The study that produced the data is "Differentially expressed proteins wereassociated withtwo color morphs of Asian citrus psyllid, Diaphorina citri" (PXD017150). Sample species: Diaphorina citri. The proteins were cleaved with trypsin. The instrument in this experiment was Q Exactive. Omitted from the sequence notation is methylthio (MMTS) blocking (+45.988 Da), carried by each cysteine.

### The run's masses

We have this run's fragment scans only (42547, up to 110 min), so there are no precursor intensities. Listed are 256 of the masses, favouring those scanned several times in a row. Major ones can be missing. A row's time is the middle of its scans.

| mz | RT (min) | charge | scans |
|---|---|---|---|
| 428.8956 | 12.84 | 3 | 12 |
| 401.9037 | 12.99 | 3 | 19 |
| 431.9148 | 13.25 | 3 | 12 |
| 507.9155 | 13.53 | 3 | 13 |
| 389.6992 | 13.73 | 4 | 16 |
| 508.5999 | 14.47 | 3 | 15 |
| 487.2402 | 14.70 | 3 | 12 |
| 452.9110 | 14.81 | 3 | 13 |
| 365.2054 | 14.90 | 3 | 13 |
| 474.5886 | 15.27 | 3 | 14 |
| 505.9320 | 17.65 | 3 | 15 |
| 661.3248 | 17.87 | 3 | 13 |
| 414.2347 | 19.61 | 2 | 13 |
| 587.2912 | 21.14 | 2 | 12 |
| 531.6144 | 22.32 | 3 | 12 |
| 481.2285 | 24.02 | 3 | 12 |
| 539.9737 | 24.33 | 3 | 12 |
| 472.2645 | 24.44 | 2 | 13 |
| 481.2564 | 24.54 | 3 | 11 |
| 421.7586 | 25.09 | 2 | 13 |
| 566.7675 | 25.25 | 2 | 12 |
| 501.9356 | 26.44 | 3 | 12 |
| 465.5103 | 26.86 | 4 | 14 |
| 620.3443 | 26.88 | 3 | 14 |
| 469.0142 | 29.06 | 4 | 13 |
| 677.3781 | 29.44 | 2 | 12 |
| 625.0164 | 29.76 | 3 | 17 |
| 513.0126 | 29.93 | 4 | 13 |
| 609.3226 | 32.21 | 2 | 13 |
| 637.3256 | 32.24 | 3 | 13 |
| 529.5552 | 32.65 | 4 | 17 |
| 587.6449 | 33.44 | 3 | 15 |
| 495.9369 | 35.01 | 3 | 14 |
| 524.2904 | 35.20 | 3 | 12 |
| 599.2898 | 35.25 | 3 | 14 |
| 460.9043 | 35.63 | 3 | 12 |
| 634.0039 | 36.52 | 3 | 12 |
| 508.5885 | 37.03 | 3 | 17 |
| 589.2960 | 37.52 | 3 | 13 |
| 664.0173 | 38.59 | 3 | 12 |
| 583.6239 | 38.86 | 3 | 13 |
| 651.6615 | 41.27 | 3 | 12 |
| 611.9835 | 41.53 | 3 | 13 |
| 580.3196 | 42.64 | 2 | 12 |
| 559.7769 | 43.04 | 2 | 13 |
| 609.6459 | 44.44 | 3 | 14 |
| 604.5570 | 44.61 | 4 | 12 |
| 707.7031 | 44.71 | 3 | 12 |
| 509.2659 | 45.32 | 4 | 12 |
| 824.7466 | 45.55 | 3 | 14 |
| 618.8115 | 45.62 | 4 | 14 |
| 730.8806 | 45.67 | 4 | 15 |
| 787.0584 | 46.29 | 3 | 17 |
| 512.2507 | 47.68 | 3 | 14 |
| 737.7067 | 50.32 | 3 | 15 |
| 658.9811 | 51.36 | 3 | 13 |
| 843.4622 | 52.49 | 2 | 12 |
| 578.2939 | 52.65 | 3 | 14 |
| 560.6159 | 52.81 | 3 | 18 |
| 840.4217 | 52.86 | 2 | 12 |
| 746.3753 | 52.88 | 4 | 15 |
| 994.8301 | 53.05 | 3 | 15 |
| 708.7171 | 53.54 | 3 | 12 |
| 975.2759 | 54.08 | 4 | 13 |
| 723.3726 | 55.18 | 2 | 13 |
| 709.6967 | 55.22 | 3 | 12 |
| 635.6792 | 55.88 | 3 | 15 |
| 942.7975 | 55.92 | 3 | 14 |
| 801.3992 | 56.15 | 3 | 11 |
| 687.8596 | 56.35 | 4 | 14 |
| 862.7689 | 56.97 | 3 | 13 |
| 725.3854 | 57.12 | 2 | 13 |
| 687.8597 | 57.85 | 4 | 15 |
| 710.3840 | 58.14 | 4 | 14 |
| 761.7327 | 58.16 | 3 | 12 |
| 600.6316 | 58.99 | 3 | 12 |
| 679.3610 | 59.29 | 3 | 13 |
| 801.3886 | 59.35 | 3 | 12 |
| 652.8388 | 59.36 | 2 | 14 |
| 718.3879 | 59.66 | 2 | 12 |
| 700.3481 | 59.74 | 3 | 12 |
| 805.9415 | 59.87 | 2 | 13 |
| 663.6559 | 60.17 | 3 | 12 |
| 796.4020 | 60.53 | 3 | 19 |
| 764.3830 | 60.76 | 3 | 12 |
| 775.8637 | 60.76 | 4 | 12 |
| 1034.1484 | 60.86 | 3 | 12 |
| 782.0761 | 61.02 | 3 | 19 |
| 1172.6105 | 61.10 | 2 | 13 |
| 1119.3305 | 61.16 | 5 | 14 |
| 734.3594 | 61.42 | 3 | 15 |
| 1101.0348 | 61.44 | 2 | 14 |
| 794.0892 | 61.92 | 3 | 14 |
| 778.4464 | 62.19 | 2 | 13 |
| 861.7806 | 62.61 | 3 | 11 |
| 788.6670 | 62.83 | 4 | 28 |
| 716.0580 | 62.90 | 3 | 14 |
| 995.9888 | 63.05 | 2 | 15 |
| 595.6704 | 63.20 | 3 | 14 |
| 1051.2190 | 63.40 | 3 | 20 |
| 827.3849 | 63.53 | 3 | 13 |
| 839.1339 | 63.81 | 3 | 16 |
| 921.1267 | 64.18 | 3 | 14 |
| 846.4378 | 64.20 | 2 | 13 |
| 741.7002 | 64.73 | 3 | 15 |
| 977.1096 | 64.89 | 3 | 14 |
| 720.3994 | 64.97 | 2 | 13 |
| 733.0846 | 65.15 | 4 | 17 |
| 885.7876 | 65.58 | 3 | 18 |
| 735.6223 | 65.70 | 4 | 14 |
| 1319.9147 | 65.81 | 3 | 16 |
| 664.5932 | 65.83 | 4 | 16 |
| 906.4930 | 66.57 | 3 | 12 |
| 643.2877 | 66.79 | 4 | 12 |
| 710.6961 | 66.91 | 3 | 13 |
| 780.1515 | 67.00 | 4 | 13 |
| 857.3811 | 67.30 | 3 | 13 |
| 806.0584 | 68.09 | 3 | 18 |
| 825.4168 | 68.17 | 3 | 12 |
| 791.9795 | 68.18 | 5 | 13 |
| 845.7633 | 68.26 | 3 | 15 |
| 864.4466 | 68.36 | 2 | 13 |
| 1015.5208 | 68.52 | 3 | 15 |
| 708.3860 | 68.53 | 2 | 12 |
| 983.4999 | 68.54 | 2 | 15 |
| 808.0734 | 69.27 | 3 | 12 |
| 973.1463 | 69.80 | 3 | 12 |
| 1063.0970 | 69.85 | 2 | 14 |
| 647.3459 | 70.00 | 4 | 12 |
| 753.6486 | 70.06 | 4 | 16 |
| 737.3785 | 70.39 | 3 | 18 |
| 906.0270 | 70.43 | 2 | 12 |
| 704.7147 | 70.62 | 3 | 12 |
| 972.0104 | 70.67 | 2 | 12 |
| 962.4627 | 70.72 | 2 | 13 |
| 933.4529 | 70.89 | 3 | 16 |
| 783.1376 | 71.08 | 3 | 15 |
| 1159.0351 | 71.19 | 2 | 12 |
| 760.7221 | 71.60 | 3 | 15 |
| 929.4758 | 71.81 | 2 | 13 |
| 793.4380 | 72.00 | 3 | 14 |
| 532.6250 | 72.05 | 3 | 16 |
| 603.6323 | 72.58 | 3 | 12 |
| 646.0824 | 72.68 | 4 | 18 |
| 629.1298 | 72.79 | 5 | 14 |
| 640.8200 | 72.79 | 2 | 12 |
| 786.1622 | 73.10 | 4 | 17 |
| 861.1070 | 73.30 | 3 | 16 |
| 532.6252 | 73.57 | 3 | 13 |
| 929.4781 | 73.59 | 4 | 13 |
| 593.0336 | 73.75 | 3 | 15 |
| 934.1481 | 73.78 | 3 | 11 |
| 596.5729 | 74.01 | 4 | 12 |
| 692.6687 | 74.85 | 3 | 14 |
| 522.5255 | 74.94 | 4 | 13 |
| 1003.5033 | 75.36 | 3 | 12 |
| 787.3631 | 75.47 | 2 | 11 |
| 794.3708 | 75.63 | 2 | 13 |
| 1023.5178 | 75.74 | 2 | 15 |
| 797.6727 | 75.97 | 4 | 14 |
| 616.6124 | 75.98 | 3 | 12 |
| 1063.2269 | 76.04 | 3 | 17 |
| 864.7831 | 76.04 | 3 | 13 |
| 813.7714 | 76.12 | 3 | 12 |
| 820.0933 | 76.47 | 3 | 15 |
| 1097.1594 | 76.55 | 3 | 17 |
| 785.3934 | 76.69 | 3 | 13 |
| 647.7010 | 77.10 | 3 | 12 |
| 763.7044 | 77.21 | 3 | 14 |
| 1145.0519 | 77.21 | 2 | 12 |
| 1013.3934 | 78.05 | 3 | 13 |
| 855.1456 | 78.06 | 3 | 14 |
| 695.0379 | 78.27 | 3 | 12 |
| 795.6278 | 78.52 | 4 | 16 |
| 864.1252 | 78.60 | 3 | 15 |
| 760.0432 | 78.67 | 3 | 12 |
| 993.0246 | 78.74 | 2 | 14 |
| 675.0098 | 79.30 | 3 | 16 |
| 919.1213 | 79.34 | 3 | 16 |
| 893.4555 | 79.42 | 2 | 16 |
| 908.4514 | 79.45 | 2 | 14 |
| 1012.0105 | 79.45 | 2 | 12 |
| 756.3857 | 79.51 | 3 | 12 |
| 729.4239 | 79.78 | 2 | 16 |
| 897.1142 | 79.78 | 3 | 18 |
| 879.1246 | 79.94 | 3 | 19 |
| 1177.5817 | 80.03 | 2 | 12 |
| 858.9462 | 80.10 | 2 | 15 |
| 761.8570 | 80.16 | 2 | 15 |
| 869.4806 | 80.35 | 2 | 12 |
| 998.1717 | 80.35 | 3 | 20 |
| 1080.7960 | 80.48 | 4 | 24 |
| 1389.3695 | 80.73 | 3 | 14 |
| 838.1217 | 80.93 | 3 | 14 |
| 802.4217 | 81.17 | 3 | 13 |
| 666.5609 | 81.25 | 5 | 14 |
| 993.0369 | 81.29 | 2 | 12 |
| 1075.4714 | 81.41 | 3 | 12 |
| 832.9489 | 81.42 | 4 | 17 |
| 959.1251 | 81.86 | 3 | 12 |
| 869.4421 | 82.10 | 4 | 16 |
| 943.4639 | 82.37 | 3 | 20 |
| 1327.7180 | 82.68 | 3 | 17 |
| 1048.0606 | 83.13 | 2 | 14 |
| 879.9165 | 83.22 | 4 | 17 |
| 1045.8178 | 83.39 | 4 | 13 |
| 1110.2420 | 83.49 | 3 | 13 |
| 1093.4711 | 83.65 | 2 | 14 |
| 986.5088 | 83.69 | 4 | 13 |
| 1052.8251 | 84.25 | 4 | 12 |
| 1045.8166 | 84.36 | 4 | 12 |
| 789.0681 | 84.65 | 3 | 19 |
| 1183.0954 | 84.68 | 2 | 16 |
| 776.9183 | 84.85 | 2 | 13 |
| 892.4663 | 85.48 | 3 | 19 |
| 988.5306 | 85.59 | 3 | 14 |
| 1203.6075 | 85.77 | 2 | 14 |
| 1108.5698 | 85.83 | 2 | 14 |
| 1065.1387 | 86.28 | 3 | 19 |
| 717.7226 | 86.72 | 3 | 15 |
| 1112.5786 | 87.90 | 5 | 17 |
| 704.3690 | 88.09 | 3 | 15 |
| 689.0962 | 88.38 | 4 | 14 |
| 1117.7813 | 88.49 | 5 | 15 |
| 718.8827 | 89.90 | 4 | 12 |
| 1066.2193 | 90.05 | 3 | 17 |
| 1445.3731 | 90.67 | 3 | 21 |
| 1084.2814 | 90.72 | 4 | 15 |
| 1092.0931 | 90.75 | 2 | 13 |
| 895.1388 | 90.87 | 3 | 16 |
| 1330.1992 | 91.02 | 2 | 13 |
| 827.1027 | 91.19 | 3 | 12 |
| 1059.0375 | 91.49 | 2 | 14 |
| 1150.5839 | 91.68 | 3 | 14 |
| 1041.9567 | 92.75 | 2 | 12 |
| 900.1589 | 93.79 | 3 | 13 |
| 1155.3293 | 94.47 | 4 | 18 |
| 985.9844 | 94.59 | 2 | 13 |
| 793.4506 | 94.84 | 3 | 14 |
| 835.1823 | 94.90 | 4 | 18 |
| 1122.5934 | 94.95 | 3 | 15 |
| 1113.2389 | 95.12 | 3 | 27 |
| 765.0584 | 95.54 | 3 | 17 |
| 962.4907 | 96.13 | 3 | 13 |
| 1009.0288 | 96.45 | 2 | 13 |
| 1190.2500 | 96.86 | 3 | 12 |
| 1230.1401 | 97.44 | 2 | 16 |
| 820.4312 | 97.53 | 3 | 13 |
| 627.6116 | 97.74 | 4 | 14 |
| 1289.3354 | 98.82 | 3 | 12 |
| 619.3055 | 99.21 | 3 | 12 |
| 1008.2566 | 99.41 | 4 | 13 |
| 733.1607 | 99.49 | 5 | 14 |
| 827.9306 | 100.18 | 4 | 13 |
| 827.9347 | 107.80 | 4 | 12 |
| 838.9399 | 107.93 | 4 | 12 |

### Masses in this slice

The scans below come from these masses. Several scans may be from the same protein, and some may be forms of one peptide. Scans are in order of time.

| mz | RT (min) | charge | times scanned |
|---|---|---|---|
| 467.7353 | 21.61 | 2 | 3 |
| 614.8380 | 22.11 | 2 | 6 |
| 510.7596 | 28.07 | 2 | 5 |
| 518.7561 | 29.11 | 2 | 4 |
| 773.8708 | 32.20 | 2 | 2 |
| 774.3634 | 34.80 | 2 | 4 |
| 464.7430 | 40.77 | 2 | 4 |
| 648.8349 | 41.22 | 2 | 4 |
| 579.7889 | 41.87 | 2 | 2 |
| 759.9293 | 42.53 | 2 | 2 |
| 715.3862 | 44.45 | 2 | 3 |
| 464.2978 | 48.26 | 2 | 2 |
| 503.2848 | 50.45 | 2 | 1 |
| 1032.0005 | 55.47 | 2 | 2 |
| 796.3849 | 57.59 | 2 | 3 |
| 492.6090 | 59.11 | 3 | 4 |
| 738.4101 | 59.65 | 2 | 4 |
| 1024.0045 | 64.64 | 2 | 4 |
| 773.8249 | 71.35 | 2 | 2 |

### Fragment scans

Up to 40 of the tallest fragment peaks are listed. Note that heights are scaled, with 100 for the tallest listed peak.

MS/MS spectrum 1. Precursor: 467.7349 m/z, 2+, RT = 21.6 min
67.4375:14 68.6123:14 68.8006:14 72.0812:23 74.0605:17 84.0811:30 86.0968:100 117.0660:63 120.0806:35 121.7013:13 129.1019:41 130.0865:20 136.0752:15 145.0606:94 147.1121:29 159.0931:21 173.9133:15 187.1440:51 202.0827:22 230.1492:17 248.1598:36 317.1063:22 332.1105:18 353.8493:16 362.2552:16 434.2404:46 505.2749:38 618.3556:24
Fragment annotation: 147.11 is y1; 248.16 is y2; 434.24 is y3; 505.27 is y4; 618.36 is y5; 145.06 is b2; 202.08 is b3; 317.11 is b4; 129.10 is y1-H2O; 130.09 is y1-NH3; 230.15 is y2-H2O; 117.07 is a2; 74.06 is T immonium; 84.08 is K-NH3 immonium; 86.10 is L/I immonium; 159.09 is W immonium
Hits:
#1 SGGDIAWTK (99%)

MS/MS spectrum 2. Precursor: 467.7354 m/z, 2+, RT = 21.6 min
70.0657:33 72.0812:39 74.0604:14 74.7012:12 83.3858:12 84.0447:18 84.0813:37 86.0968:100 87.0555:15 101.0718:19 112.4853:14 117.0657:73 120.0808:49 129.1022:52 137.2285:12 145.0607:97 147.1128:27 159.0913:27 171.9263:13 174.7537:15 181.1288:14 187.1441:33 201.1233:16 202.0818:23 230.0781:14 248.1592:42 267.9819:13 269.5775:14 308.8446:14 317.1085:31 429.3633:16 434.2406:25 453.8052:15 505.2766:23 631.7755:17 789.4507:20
The same precursor as scan 1 and at about the same time. The peaks in common include that scan's b2, b3, b4, y1, y2, y3 and y4.
Fragment annotation: 147.11 is y1; 248.16 is y2; 434.24 is y3; 505.28 is y4; 145.06 is b2; 202.08 is b3; 317.11 is b4; 129.10 is y1-H2O; 117.07 is a2; 230.08 is int GGD; 74.06 is T immonium; 84.08 is K-NH3 immonium; 86.10 is L/I immonium; 159.09 is W immonium
Hits:
#1 SGGDIAWTK (99%)

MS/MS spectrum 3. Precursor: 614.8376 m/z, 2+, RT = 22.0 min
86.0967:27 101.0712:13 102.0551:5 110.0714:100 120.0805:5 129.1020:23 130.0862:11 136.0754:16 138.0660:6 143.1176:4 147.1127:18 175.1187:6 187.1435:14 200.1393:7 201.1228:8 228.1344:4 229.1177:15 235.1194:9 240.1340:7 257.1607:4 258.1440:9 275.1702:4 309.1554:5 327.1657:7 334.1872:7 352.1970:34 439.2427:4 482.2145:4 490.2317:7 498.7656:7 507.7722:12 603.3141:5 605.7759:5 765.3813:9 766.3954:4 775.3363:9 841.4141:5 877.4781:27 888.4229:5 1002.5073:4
Fragment annotation: 147.11 is y1; 275.17 is y2; 877.48 is y7; 439.24 is y7++; 507.77 is y8++; 352.20 is b3; 841.41 is b7; 129.10 is y1-H2O; 130.09 is y1-NH3; 257.16 is y2-H2O; 258.14 is y2-NH3; 498.77 is y8-H2O++; 334.19 is b3-H2O; 187.14 is a2; 235.12 is int HP; 309.16 is int PTQ-H2O; 327.17 is int PTQ; 490.23 is int PTQY; 603.31 is int PTQYL; 86.10 is L/I immonium; 101.07 is Q immonium; 110.07 is H immonium; 136.08 is Y immonium
Hits:
#1 TLHPTQYLQK (99%)

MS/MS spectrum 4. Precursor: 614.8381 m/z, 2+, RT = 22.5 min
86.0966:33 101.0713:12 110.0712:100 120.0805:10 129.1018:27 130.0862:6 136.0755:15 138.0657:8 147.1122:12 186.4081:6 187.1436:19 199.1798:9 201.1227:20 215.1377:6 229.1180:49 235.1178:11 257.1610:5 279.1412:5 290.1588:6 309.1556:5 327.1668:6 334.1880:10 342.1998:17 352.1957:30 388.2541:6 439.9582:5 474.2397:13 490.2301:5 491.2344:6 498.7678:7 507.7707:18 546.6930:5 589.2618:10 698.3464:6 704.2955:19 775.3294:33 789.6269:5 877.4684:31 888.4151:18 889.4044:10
Same precursor as scan 3. Shared peaks include that scan's b3, y1, y7 and y8++.
Fragment annotation: 147.11 is y1; 388.25 is y3; 877.47 is y7; 507.77 is y8++; 215.14 is b2; 352.20 is b3; 129.10 is y1-H2O; 130.09 is y1-NH3; 257.16 is y2-H2O; 498.77 is y8-H2O++; 334.19 is b3-H2O; 187.14 is a2; 235.12 is int HP; 309.16 is int PTQ-H2O; 327.17 is int PTQ; 490.23 is int PTQY; 86.10 is L/I immonium; 101.07 is Q immonium; 110.07 is H immonium; 136.08 is Y immonium
Hits:
#1 TLHPTQYLQK (90%)

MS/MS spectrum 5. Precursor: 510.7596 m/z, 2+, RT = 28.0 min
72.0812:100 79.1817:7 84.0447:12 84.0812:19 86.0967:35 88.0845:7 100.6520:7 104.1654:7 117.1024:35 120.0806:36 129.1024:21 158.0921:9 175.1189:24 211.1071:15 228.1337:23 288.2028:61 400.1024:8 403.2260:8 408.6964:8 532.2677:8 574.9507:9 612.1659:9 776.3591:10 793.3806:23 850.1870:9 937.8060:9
Fragment annotation: 175.12 is y1; 288.20 is y2; 403.23 is y3; 532.27 is y4; 793.38 is y6; 228.13 is b2; 158.09 is y1-NH3; 776.36 is y6-NH3; 211.11 is b2-NH3; 72.08 is V immonium; 84.04 is E-H2O immonium; 86.10 is L/I immonium; 120.08 is F immonium
Hits:
#1 VQNFEDLR (99%)

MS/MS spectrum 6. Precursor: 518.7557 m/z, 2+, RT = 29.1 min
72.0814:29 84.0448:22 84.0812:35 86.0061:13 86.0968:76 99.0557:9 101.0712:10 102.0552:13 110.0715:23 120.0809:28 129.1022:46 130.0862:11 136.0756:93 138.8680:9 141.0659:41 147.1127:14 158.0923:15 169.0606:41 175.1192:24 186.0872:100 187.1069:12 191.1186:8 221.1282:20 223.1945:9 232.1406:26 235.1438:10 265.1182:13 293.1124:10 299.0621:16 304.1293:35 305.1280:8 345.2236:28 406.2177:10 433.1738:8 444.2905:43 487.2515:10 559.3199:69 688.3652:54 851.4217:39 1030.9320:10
Fragment annotation: 175.12 is y1; 232.14 is y2; 345.22 is y3; 444.29 is y4; 559.32 is y5; 688.37 is y6; 851.42 is y7; 186.09 is b2; 169.06 is b2-NH3; 158.09 is a2; 265.12 is int YE-CO; 293.11 is int YE; 72.08 is V immonium; 84.04 is E-H2O immonium; 86.10 is L/I immonium; 102.06 is E immonium; 136.08 is Y immonium
Hits:
#1 ANYEDVIGR (99%)

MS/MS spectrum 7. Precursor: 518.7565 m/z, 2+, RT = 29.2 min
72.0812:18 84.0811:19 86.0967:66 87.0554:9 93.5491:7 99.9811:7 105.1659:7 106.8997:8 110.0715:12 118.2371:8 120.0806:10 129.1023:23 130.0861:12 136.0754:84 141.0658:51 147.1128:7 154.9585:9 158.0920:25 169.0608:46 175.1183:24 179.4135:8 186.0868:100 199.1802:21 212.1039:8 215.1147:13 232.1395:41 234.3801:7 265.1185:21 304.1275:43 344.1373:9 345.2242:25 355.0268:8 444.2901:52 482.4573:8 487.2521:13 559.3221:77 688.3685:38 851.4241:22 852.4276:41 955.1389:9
The same precursor as scan 6 and at about the same time. The peaks in common include scan 6's b2, y1, y2, y3, y4, y5, y6 and y7.
Fragment annotation: 175.12 is y1; 232.14 is y2; 345.22 is y3; 444.29 is y4; 559.32 is y5; 688.37 is y6; 851.42 is y7; 186.09 is b2; 215.11 is y2-NH3; 169.06 is b2-NH3; 158.09 is a2; 72.08 is V immonium; 86.10 is L/I immonium; 87.06 is N immonium; 136.08 is Y immonium
Hits:
#1 ANYEDVIGR (99%)

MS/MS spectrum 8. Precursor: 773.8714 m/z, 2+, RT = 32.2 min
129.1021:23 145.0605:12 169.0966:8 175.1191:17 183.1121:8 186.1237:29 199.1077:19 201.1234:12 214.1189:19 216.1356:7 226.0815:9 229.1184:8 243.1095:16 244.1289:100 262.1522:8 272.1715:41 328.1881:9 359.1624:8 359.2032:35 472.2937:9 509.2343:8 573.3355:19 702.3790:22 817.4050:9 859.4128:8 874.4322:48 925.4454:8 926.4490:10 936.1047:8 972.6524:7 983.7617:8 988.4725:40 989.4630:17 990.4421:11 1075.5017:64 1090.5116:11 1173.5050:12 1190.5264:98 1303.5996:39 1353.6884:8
Fragment annotation: 175.12 is y1; 272.17 is y2; 359.20 is y3; 573.34 is y5; 702.38 is y6; 817.41 is y7; 874.43 is y8; 988.47 is y9; 1075.50 is y10; 1190.53 is y11; 145.06 is b2; 244.13 is b3; 1173.51 is y11-NH3; 216.14 is a3; 183.11 is int LS-H2O; 201.12 is int LS; 229.12 is int LD; 328.19 is int VLD
Hits:
#1 SGVLDSNGDETLSPR (99%)

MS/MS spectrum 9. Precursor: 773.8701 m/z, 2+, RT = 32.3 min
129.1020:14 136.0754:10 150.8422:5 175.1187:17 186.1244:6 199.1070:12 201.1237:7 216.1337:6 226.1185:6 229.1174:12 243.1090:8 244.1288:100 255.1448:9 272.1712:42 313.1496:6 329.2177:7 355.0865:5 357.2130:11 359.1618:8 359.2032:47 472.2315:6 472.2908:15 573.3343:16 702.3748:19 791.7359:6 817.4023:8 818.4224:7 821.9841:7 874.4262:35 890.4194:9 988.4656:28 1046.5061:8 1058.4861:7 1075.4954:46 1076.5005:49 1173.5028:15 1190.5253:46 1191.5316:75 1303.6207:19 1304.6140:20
Same precursor as scan 8 and at about the same time. Shared peaks include scan 8's y3, y5, y6, y7, y8, y9, y10 and y11.
Fragment annotation: 175.12 is y1; 272.17 is y2; 359.20 is y3; 472.29 is y4; 573.33 is y5; 702.37 is y6; 817.40 is y7; 874.43 is y8; 988.47 is y9; 1075.50 is y10; 1190.53 is y11; 1303.62 is y12; 244.13 is b3; 357.21 is b4; 255.14 is y2-NH3; 1173.50 is y11-NH3; 226.12 is b3-H2O; 216.13 is a3; 329.22 is a4; 201.12 is int LS; 229.12 is int LD; 1076.50 is y10 isotope; 1304.61 is y12 isotope
Hits:
#1 SGVLDSNGDETLSPR (99%)

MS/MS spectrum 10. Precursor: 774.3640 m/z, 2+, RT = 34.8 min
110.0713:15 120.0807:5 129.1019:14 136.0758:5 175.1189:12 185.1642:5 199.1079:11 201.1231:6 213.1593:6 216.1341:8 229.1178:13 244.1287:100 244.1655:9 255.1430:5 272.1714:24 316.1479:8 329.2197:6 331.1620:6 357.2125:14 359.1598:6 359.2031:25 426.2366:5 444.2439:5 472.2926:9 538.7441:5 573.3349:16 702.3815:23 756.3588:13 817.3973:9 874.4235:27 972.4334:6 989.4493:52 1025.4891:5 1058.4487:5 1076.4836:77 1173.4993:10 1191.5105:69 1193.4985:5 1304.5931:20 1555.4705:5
Relative to scan 8, the neutral mass is about 0.99 Da heavier. Shared peaks include that scan's b3, y1, y2, y3, y5, y6, y7 and y8. Shifted by that mass: that scan's y9 to 989.45, y10 to 1076.48, y11 to 1191.51.
Fragment annotation: 175.12 is y1; 272.17 is y2; 359.20 is y3; 573.33 is y5; 702.38 is y6; 817.40 is y7; 874.42 is y8; 989.45 is y9; 1076.48 is y10; 538.74 is y10++; 1191.51 is y11; 1304.59 is y12; 244.13 is b3; 357.21 is b4; 255.14 is y2-NH3; 972.43 is y9-NH3; 1173.50 is y11-H2O; 216.13 is a3; 329.22 is a4; 185.16 is int VL-CO; 201.12 is int LS; 213.16 is int VL; 229.12 is int LD; 316.15 is int LDS
Hits:
#1 SGVLDSN[Deamidated]GDETLSPR (99%)

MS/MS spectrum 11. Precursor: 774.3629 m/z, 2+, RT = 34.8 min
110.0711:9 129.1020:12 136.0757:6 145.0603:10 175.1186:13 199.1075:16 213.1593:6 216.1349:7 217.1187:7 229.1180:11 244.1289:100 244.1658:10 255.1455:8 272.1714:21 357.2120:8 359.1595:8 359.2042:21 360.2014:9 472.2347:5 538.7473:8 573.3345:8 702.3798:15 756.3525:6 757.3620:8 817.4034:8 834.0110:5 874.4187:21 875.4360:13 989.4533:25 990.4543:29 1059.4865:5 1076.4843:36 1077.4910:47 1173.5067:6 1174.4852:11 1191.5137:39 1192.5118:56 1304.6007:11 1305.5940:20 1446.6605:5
The same precursor as scan 10 and at about the same time. The peaks in common include scan 10's y6, y7, y8, y9, y10, y10++, y11 and y12.
Fragment annotation: 175.12 is y1; 272.17 is y2; 359.20 is y3; 573.33 is y5; 702.38 is y6; 817.40 is y7; 874.42 is y8; 989.45 is y9; 1076.48 is y10; 538.75 is y10++; 1191.51 is y11; 1304.60 is y12; 145.06 is b2; 244.13 is b3; 357.21 is b4; 472.23 is b5; 255.15 is y2-NH3; 1173.51 is y11-H2O; 1174.49 is y11-NH3; 216.13 is a3; 213.16 is int VL; 229.12 is int LD; 990.45 is y9 isotope; 1077.49 is y10 isotope; 1192.51 is y11 isotope
Hits:
#1 SGVLDSN[Deamidated]GDETLSPR (99%)

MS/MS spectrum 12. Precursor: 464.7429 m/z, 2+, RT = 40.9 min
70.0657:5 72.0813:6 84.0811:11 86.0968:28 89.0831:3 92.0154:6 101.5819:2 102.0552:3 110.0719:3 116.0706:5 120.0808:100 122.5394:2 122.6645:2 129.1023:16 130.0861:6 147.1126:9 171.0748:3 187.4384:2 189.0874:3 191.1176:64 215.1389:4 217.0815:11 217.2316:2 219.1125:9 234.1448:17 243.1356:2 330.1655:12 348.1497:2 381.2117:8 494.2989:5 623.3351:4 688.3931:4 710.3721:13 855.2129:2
Fragment annotation: 147.11 is y1; 234.14 is y2; 381.21 is y3; 494.30 is y4; 623.34 is y5; 710.37 is y6; 219.11 is b2; 129.10 is y1-H2O; 130.09 is y1-NH3; 191.12 is a2; 189.09 is int SE-CO; 215.14 is int EL-CO; 217.08 is int SE; 243.14 is int EL; 330.17 is int SEL; 84.08 is K-NH3 immonium; 86.10 is L/I immonium; 102.06 is E immonium; 120.08 is F immonium
Hits:
#1 AFSELFSK (99%)

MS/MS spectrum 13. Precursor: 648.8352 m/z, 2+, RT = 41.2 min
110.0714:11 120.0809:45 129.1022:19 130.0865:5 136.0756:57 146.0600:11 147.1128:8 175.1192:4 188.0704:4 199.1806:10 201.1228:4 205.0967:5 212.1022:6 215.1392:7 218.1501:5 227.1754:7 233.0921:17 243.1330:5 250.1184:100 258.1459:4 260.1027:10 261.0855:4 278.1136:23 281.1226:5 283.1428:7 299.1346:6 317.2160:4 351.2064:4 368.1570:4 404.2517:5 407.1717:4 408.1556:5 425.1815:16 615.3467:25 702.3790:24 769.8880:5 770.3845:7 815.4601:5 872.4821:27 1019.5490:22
Fragment annotation: 147.11 is y1; 218.15 is y2; 317.22 is y3; 404.25 is y4; 615.35 is y6; 702.38 is y7; 815.46 is y8; 872.48 is y9; 1019.55 is y10; 278.11 is b2; 425.18 is b3; 129.10 is y1-H2O; 130.09 is y1-NH3; 201.12 is y2-NH3; 260.10 is b2-H2O; 261.09 is b2-NH3; 407.17 is b3-H2O; 408.16 is b3-NH3; 250.12 is a2; 205.10 is int FG; 212.10 is int PN; 258.15 is int GLS; 281.12 is int SPN-H2O; 299.13 is int SPN; 120.08 is F immonium; 136.08 is Y immonium
Hits:
#1 NYFGLSPNSVAK (99%)

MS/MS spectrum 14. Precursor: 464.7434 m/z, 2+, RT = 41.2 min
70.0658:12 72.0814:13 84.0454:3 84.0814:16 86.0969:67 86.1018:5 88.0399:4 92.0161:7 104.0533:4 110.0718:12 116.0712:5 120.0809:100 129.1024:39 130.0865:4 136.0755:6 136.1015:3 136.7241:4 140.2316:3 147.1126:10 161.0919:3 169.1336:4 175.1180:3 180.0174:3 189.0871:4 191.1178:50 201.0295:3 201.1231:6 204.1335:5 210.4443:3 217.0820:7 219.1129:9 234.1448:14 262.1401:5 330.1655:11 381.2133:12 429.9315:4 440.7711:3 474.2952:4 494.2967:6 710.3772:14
The same precursor as scan 12 and at about the same time. Shared peaks include that scan's b2, y1, y2, y3, y4 and y6.
Fragment annotation: 147.11 is y1; 234.14 is y2; 381.21 is y3; 494.30 is y4; 710.38 is y6; 219.11 is b2; 129.10 is y1-H2O; 130.09 is y1-NH3; 191.12 is a2; 189.09 is int SE-CO; 217.08 is int SE; 330.17 is int SEL; 84.05 is E-H2O immonium; 84.08 is K-NH3 immonium; 86.10 is L/I immonium; 120.08 is F immonium
Hits:
#1 AFSELFSK (99%)

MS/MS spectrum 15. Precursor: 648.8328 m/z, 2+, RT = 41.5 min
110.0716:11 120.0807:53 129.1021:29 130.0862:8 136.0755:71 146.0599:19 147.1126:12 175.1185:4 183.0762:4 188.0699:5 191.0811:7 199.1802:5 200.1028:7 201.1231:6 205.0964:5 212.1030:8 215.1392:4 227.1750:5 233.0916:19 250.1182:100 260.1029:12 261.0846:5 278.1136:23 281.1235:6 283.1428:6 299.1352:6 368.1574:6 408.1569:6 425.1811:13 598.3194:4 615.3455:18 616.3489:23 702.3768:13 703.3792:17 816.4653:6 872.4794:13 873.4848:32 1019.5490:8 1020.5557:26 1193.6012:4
The same precursor as scan 13 and at about the same time. Shared peaks include scan 13's b2, b3, y1, y6, y7, y9 and y10.
Fragment annotation: 147.11 is y1; 615.35 is y6; 702.38 is y7; 872.48 is y9; 1019.55 is y10; 278.11 is b2; 425.18 is b3; 129.10 is y1-H2O; 130.09 is y1-NH3; 201.12 is y2-NH3; 598.32 is y6-NH3; 260.10 is b2-H2O; 261.08 is b2-NH3; 408.16 is b3-NH3; 250.12 is a2; 205.10 is int FG; 212.10 is int PN; 281.12 is int SPN-H2O; 299.14 is int SPN; 368.16 is int YFG; 120.08 is F immonium; 136.08 is Y immonium
Hits:
#1 NYFGLSPNSVAK (90%)

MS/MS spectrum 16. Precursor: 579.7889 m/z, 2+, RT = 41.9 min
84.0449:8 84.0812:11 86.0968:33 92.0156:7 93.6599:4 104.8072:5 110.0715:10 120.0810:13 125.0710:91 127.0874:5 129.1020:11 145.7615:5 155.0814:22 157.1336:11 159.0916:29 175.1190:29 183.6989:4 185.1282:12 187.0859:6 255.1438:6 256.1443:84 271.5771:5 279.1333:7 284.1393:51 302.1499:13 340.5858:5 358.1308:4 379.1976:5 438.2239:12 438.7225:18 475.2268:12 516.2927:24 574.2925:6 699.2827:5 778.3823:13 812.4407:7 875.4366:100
Fragment annotation: 175.12 is y1; 475.23 is y4; 574.29 is y5; 778.38 is y7; 875.44 is y8; 438.22 is y8++; 284.14 is b2; 279.13 is y5-NH3++; 256.14 is a2; 127.09 is int PG-CO; 155.08 is int PG; 302.15 is int PGF; 120.08 is F immonium; 159.09 is W immonium
Hits:
#1 PWPGFVANDR (99%)

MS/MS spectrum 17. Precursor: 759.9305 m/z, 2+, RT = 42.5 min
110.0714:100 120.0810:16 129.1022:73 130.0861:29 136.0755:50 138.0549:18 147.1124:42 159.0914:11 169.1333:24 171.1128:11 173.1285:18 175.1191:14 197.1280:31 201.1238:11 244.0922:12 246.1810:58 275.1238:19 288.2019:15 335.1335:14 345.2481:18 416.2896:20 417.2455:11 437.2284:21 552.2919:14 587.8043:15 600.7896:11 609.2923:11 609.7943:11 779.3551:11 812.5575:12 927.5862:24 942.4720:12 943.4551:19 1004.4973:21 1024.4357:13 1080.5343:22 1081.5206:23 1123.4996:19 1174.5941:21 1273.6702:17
Fragment annotation: 147.11 is y1; 246.18 is y2; 345.25 is y3; 416.29 is y4; 812.56 is y8; 927.59 is y9; 335.13 is b3; 1004.50 is b9; 552.29 is b10++; 1174.59 is b11; 587.80 is b11++; 1273.67 is b12; 129.10 is y1-H2O; 130.09 is y1-NH3; 136.08 is Y immonium
Hits:
#1 YGNEKDLLAVAVVK (99%)

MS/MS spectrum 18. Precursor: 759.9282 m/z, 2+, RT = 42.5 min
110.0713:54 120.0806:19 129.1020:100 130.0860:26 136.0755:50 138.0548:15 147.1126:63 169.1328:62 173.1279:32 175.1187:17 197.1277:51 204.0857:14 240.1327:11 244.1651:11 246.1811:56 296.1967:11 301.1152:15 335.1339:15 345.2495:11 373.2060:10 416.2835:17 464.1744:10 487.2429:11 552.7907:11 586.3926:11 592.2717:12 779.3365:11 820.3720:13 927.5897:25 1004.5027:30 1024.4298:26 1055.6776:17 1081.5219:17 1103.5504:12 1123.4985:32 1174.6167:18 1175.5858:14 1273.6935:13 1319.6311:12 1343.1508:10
Same precursor as scan 17 and at about the same time. Recurring here: that scan's b9, b11, b12, y1, y2, y3, y4 and y9.
Fragment annotation: 147.11 is y1; 246.18 is y2; 345.25 is y3; 416.28 is y4; 586.39 is y6; 927.59 is y9; 1055.68 is y10; 335.13 is b3; 464.17 is b4; 592.27 is b5; 820.37 is b7; 1004.50 is b9; 1174.62 is b11; 1273.69 is b12; 129.10 is y1-H2O; 130.09 is y1-NH3; 301.12 is int GNE; 136.08 is Y immonium
Hits:
#1 YGNEKDLLAVAVVK (99%)

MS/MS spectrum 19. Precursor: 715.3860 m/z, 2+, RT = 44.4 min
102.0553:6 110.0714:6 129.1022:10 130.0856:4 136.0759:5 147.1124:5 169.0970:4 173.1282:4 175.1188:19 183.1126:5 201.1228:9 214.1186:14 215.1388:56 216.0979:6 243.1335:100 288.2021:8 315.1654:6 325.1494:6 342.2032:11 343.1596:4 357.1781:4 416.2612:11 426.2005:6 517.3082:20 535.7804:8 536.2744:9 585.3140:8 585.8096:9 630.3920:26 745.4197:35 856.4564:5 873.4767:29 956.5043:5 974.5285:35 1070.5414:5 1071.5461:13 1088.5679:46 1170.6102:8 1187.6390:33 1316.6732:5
Fragment annotation: 175.12 is y1; 288.20 is y2; 416.26 is y3; 517.31 is y4; 630.39 is y5; 745.42 is y6; 873.48 is y7; 974.53 is y8; 1088.57 is y9; 1187.64 is y10; 1316.67 is y11; 243.13 is b2; 342.20 is b3; 856.46 is y7-NH3; 1071.55 is y9-NH3; 535.78 is y9-H2O++; 536.27 is y9-NH3++; 1170.61 is y10-NH3; 585.31 is y10-H2O++; 585.81 is y10-NH3++; 215.14 is a2; 214.12 is int VN; 216.10 is int NT; 315.17 is int VNT; 325.15 is int EVN-H2O; 343.16 is int EVN; 357.18 is int QDL; 102.06 is E immonium
Hits:
#1 IEVNTQDLTQLR (99%)

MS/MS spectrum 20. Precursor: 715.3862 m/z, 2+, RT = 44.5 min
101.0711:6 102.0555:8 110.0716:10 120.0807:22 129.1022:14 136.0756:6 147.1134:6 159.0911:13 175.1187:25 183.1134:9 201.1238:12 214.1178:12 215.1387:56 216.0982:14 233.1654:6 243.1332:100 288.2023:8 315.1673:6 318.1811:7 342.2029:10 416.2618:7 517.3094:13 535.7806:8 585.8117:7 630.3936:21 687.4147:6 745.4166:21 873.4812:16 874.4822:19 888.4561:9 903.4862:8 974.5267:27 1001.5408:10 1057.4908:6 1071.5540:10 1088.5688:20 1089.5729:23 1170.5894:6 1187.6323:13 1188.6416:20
The same precursor as scan 19 and at about the same time. Shared peaks include that scan's y3, y4, y5, y6, y7, y8, y9 and y10.
Fragment annotation: 175.12 is y1; 288.20 is y2; 416.26 is y3; 517.31 is y4; 630.39 is y5; 745.42 is y6; 873.48 is y7; 974.53 is y8; 1088.57 is y9; 1187.63 is y10; 243.13 is b2; 342.20 is b3; 1071.55 is y9-NH3; 535.78 is y9-H2O++; 585.81 is y10-NH3++; 215.14 is a2; 214.12 is int VN; 216.10 is int NT; 315.17 is int VNT; 101.07 is Q immonium; 102.06 is E immonium; 1089.57 is y9 isotope
Hits:
#1 IEVNTQDLTQLR (99%)

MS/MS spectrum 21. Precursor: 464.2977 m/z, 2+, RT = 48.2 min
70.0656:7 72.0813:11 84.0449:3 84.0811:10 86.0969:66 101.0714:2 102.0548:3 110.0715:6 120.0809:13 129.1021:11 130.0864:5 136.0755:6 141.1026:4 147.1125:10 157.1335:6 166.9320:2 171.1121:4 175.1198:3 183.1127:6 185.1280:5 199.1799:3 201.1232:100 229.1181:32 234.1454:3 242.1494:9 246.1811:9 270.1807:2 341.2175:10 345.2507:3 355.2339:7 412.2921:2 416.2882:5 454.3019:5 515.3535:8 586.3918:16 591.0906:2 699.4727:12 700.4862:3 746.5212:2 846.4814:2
Compared with scan 18, this peptide measures about 591.26 Da lighter. Shared peaks include scan 18's y1, y2, y3, y4 and y6. Shifted by that mass: scan 18's b7 to 229.12 (b2 here).
Fragment annotation: 147.11 is y1; 246.18 is y2; 345.25 is y3; 416.29 is y4; 515.35 is y5; 586.39 is y6; 699.47 is y7; 229.12 is b2; 129.10 is y1-H2O; 130.09 is y1-NH3; 201.12 is a2; 157.13 is int LA-CO; 171.11 is int AV; 185.13 is int LA; 242.15 is int AVA; 270.18 is int VAV; 341.22 is int AVAV; 355.23 is int LAVA; 72.08 is V immonium; 84.08 is K-NH3 immonium; 86.10 is L/I immonium
Hits:
#1 DLLAVAVVK (99%)

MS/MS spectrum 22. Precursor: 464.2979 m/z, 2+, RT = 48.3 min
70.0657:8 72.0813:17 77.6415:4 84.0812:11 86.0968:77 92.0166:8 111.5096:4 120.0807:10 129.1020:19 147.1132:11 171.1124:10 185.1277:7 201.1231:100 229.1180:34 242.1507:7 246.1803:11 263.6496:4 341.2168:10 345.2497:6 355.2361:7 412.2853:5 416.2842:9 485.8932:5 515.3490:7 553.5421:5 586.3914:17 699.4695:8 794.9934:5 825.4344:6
The same precursor as scan 21 and at about the same time. The peaks in common include scan 21's b2, y1, y2, y3, y4, y5, y6 and y7.
Fragment annotation: 147.11 is y1; 246.18 is y2; 345.25 is y3; 416.28 is y4; 515.35 is y5; 586.39 is y6; 699.47 is y7; 229.12 is b2; 129.10 is y1-H2O; 201.12 is a2; 171.11 is int AV; 185.13 is int LA; 242.15 is int AVA; 341.22 is int AVAV; 355.24 is int LAVA; 72.08 is V immonium; 84.08 is K-NH3 immonium; 86.10 is L/I immonium
Hits:
#1 DLLAVAVVK (99%)

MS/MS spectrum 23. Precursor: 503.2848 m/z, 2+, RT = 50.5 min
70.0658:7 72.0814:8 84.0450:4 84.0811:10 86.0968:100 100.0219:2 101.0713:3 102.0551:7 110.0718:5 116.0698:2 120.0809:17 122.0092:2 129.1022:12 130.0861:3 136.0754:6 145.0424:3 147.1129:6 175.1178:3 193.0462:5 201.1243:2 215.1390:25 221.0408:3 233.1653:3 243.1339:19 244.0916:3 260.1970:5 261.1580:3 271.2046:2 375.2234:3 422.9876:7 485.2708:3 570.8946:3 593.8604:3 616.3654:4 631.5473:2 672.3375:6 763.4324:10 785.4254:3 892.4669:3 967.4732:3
Fragment annotation: 147.11 is y1; 260.20 is y2; 375.22 is y3; 616.37 is y5; 763.43 is y6; 243.13 is b2; 129.10 is y1-H2O; 130.09 is y1-NH3; 485.27 is b4-H2O; 215.14 is a2; 233.17 is int FL-CO; 244.09 is int QD; 261.16 is int FL; 84.05 is E-H2O immonium; 84.08 is K-NH3 immonium; 86.10 is L/I immonium; 101.07 is Q immonium; 102.06 is E immonium; 120.08 is F immonium
Hits:
#1 LEFLQDLK (99%)

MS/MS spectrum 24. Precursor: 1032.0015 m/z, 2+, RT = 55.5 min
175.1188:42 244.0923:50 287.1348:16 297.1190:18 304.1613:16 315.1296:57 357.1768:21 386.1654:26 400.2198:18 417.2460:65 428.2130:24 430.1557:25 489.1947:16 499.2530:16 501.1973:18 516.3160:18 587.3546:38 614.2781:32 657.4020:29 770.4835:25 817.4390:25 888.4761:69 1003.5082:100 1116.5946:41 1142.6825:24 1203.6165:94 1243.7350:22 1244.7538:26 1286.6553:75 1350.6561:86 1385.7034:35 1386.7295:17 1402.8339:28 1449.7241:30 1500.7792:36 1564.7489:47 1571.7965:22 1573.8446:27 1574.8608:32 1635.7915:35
Fragment annotation: 175.12 is y1; 304.16 is y2; 417.25 is y3; 516.32 is y4; 587.35 is y5; 817.44 is y7; 888.48 is y8; 1003.51 is y9; 1116.59 is y10; 1203.62 is y11; 1350.66 is y12; 1449.72 is y13; 1564.75 is y14; 1635.79 is y15; 357.18 is b4; 428.21 is b5; 499.25 is b6; 614.28 is b7; 287.13 is y2-NH3; 400.22 is y3-NH3; 1286.66 is y12-CH4SO; 1571.80 is y15-CH4SO; 244.09 is int ADG; 315.13 is int ADGA
Hits:
#1 IADGAADVM[Oxidation]SLDATEAVLER (99%)
Likely interfering peptide: TSDNAGDGTTTATVLAQAIVR [z=2] - 489.19 is b5; 657.40 is y6; 770.48 is y7; 1142.68 is y11; 1243.74 is y12; 1573.84 is y16

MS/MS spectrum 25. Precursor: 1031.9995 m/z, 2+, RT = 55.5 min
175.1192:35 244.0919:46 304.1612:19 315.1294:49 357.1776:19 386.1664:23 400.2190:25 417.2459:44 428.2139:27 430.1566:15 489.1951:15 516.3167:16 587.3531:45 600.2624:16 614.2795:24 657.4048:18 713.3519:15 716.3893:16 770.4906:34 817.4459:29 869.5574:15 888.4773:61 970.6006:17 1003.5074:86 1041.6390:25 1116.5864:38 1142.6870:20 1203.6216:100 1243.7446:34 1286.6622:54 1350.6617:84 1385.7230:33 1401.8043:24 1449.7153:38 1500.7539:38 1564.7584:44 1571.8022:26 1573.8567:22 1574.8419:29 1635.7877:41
The same precursor as scan 24 and at about the same time. Recurring here: scan 24's y8, y9, y10, y11, y12, y13, y14 and y15.
Fragment annotation: 175.12 is y1; 304.16 is y2; 417.25 is y3; 516.32 is y4; 587.35 is y5; 716.39 is y6; 817.45 is y7; 888.48 is y8; 1003.51 is y9; 1116.59 is y10; 1203.62 is y11; 1350.66 is y12; 1449.72 is y13; 1564.76 is y14; 1635.79 is y15; 357.18 is b4; 428.21 is b5; 614.28 is b7; 713.35 is b8; 400.22 is y3-NH3; 1286.66 is y12-CH4SO; 1385.72 is y13-CH4SO; 1500.75 is y14-CH4SO; 1571.80 is y15-CH4SO; 244.09 is int ADG; 315.13 is int ADGA
Hits:
#1 IADGAADVM[Oxidation]SLDATEAVLER (99%)
Likely interfering peptide: TSDNAGDGTTTATVLAQAIVR [z=2] - 489.20 is b5; 657.40 is y6; 770.49 is y7; 869.56 is y8; 970.60 is y9; 1041.64 is y10; 1142.69 is y11; 1243.74 is y12; 1401.80 is y14; 1573.86 is y16

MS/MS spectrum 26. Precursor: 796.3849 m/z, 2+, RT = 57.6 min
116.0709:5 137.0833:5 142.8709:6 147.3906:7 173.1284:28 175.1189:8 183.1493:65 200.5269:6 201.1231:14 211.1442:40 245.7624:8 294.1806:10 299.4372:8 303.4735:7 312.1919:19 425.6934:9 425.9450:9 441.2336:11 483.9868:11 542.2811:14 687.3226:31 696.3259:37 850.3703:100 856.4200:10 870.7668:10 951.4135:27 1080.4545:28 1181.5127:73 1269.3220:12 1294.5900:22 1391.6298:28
Fragment annotation: 175.12 is y1; 850.37 is y7; 425.69 is y7++; 951.41 is y8; 1080.45 is y9; 1181.51 is y10; 1294.59 is y11; 1391.63 is y12; 696.33 is y12++; 201.12 is b2; 687.32 is y12-H2O++; 173.13 is a2; 183.15 is int PL-CO; 211.14 is int PL; 294.18 is int PLT-H2O; 312.19 is int PLT; 441.23 is int PLTE; 542.28 is int PLTET
Hits:
#1 TVPLTETPCTWAAR (99%)

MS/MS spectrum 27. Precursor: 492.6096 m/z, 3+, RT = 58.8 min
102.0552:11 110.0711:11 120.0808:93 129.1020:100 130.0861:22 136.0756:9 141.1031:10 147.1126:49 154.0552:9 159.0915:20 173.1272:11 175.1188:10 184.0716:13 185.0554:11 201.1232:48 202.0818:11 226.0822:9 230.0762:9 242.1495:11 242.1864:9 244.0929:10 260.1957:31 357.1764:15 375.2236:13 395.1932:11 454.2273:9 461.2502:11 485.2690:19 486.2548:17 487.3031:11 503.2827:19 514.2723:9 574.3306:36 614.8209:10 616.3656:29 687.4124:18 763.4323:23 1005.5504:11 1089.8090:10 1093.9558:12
Relative to scan 23, this peptide measures about 470.25 Da heavier. The peaks in common include scan 23's y1, y2, y3, y5 and y6.
Fragment annotation: 147.11 is y1; 260.20 is y2; 375.22 is y3; 503.28 is y4; 616.37 is y5; 763.43 is y6; 1005.55 is y8; 230.08 is b2; 129.10 is y1-H2O; 130.09 is y1-NH3; 242.19 is y2-H2O; 485.27 is y4-H2O; 486.25 is y4-NH3; 454.23 is b4-NH3; 202.08 is a2; 242.15 is int LQ; 244.09 is int QD; 357.18 is int LQD; 102.06 is E immonium; 120.08 is F immonium
Hits:
#1 NDLKLEFLQDLK (99%)

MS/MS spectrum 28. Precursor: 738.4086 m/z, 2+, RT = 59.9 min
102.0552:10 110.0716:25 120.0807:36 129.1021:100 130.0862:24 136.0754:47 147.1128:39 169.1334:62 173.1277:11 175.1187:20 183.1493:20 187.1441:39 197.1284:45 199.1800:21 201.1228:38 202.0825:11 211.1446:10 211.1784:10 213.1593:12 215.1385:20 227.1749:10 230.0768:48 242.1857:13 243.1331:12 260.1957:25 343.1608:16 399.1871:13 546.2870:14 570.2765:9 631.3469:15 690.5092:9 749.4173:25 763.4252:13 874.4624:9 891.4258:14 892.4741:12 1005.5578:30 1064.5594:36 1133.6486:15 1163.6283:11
The same neutral mass as scan 27, at another charge. Recurring here: scan 27's b2, y1, y2, y6 and y8.
Fragment annotation: 147.11 is y1; 260.20 is y2; 763.43 is y6; 892.47 is y7; 1005.56 is y8; 1133.65 is y9; 230.08 is b2; 343.16 is b3; 129.10 is y1-H2O; 130.09 is y1-NH3; 242.19 is y2-H2O; 874.46 is y7-H2O; 202.08 is a2; 102.06 is E immonium; 120.08 is F immonium
Hits:
#1 NDLKLEFLQDLK (99%)

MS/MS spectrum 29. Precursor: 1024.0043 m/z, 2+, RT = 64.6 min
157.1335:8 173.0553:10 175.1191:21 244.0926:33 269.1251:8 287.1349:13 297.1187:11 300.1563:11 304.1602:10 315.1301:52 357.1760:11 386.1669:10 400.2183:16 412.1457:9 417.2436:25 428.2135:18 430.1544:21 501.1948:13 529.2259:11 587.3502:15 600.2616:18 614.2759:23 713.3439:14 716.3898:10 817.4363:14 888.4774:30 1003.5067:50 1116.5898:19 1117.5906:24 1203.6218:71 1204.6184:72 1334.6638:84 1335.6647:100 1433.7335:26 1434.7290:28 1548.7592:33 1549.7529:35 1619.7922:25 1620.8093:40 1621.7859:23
Relative to scan 25, the neutral mass is about 15.99 Da lighter. Recurring here: scan 25's y3, y5, y6, y7, y8, y9, y10 and y11. Shifted by that mass: scan 25's y12 to 1334.66, y13 to 1433.73, y14 to 1548.76, y15 to 1619.79.
Fragment annotation: 175.12 is y1; 304.16 is y2; 417.24 is y3; 587.35 is y5; 716.39 is y6; 817.44 is y7; 888.48 is y8; 1003.51 is y9; 1116.59 is y10; 1203.62 is y11; 1334.66 is y12; 1433.73 is y13; 1548.76 is y14; 1619.79 is y15; 300.16 is b3; 357.18 is b4; 428.21 is b5; 614.28 is b7; 713.34 is b8; 287.13 is y2-NH3; 400.22 is y3-NH3; 157.13 is a2; 173.06 is int DG; 244.09 is int ADG; 315.13 is int ADGA; 1117.59 is y10 isotope; 1204.62 is y11 isotope; 1335.66 is y12 isotope; 1434.73 is y13 isotope; 1549.75 is y14 isotope; 1620.81 is y15 isotope
Hits:
#1 IADGAADVMSLDATEAVLER (99%)

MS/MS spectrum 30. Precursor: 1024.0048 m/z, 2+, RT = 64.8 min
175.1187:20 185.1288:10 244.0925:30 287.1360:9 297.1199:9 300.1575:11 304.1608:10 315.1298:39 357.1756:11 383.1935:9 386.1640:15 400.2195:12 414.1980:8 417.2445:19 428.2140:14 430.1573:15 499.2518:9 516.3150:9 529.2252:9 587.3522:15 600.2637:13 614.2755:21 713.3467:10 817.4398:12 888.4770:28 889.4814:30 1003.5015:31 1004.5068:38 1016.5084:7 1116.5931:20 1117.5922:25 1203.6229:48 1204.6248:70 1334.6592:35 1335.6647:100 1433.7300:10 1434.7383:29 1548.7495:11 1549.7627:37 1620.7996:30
The same precursor as scan 29 and at about the same time. The peaks in common include scan 29's y7, y8, y9, y10, y11, y12, y13 and y14.
Fragment annotation: 175.12 is y1; 304.16 is y2; 417.24 is y3; 516.32 is y4; 587.35 is y5; 817.44 is y7; 888.48 is y8; 1003.50 is y9; 1116.59 is y10; 1203.62 is y11; 1334.66 is y12; 1433.73 is y13; 1548.75 is y14; 185.13 is b2; 300.16 is b3; 357.18 is b4; 428.21 is b5; 499.25 is b6; 614.28 is b7; 713.35 is b8; 287.14 is y2-NH3; 400.22 is y3-NH3; 244.09 is int ADG; 315.13 is int ADGA; 889.48 is y8 isotope; 1004.51 is y9 isotope; 1117.59 is y10 isotope; 1204.62 is y11 isotope
Hits:
#1 IADGAADVMSLDATEAVLER (99%)

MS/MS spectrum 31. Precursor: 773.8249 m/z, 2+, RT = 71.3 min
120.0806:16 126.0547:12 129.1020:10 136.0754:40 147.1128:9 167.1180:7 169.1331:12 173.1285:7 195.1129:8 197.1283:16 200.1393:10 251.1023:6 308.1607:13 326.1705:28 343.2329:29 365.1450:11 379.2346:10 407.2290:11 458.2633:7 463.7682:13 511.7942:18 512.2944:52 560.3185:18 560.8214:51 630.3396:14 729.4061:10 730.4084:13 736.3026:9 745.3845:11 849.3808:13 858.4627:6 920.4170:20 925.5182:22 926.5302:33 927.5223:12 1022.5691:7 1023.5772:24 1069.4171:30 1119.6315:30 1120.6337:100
Fragment annotation: 147.11 is y1; 343.23 is y3; 458.26 is y4; 736.30 is y6; 849.38 is y7; 920.42 is y8; 1069.42 is y9; 251.10 is b2; 365.15 is b3; 129.10 is y1-H2O; 136.08 is Y immonium
Hits:
#1 YSNLCALCEDPVK (99%)

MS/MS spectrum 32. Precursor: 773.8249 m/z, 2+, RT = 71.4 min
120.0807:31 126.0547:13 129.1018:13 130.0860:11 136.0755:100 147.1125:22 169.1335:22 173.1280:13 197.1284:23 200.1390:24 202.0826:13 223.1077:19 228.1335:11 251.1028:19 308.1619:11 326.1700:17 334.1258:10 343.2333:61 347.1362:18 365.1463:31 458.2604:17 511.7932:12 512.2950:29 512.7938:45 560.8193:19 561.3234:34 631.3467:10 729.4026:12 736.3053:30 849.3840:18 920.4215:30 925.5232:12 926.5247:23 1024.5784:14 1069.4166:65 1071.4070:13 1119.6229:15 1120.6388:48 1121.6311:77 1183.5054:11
The same precursor as scan 31 and at about the same time. Recurring here: that scan's b3, y1, y3, y4, y6, y7, y8 and y9.
Fragment annotation: 147.11 is y1; 343.23 is y3; 458.26 is y4; 736.31 is y6; 849.38 is y7; 920.42 is y8; 1069.42 is y9; 251.10 is b2; 365.15 is b3; 129.10 is y1-H2O; 130.09 is y1-NH3; 347.14 is b3-H2O; 223.11 is a2; 169.13 is int PV-CO; 197.13 is int PV; 200.14 is int NL-CO; 202.08 is int SN; 228.13 is int NL; 334.13 is int LCA; 136.08 is Y immonium
Hits:
#1 YSNLCALCEDPVK (99%)

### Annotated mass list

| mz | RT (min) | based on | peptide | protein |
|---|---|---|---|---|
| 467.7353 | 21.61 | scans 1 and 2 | SGGDIAWTK | Transferrin (A0A3Q0IQ04) |
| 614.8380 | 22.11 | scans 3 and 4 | TLHPTQYLQK | Transferrin (A0A3Q0IQ04) |
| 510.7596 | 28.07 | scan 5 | VQNFEDLR | Transferrin (A0A3Q0IQ04) |
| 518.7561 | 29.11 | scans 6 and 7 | ANYEDVIGR | Transferrin (A0A3Q0IQ04) |
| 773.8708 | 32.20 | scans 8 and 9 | SGVLDSNGDETLSPR | Transferrin (A0A3Q0IQ04) |
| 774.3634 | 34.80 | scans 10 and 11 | SGVLDSN[Deamidated]GDETLSPR | Transferrin (A0A3Q0IQ04) |
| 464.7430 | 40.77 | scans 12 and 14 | AFSELFSK | Transferrin (A0A3Q0IQ04) |
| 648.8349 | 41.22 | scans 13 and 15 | NYFGLSPNSVAK | Transferrin (A0A3Q0IQ04) |
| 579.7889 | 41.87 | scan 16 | PWPGFVANDR | Transferrin (A0A3Q0IQ04) |
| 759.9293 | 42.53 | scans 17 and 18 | YGNEKDLLAVAVVK | Transferrin (A0A3Q0IQ04) |
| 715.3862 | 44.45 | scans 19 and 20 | IEVNTQDLTQLR | Transferrin (A0A3Q0IQ04) |
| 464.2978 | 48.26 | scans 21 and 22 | DLLAVAVVK | Transferrin (A0A3Q0IQ04) |
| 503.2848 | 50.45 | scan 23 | LEFLQDLK | Transferrin (A0A3Q0IQ04) |
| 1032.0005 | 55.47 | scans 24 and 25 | IADGAADVM[Oxidation]SLDATEAVLER | Transferrin (A0A3Q0IQ04) |
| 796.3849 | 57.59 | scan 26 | TVPLTETPCTWAAR | Transferrin (A0A3Q0IQ04) |
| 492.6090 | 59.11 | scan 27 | NDLKLEFLQDLK | Transferrin (A0A3Q0IQ04) |
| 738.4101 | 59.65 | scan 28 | NDLKLEFLQDLK | Transferrin (A0A3Q0IQ04) |
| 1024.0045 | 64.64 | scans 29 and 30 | IADGAADVMSLDATEAVLER | Transferrin (A0A3Q0IQ04) |
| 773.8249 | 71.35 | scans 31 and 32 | YSNLCALCEDPVK | Transferrin (A0A3Q0IQ04) |

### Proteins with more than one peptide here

- Scans 1, 2, 3, 4, 5, 6, 7, 8, 9, 10, 11, 12, 13, 14, 15, 16, 17, 18, 19, 20, 21, 22, 23, 24, 25, 26, 27, 28, 29, 30, 31 and 32: 16 peptides of Transferrin (LOC103507786, A0A3Q0IQ04). These scans cover residues 127-138, 163-177, 183-190, 211-223, 243-251, 257-268, 283-318, 354-372, 417-436, 449-462 and 467-474 of its 696 residues.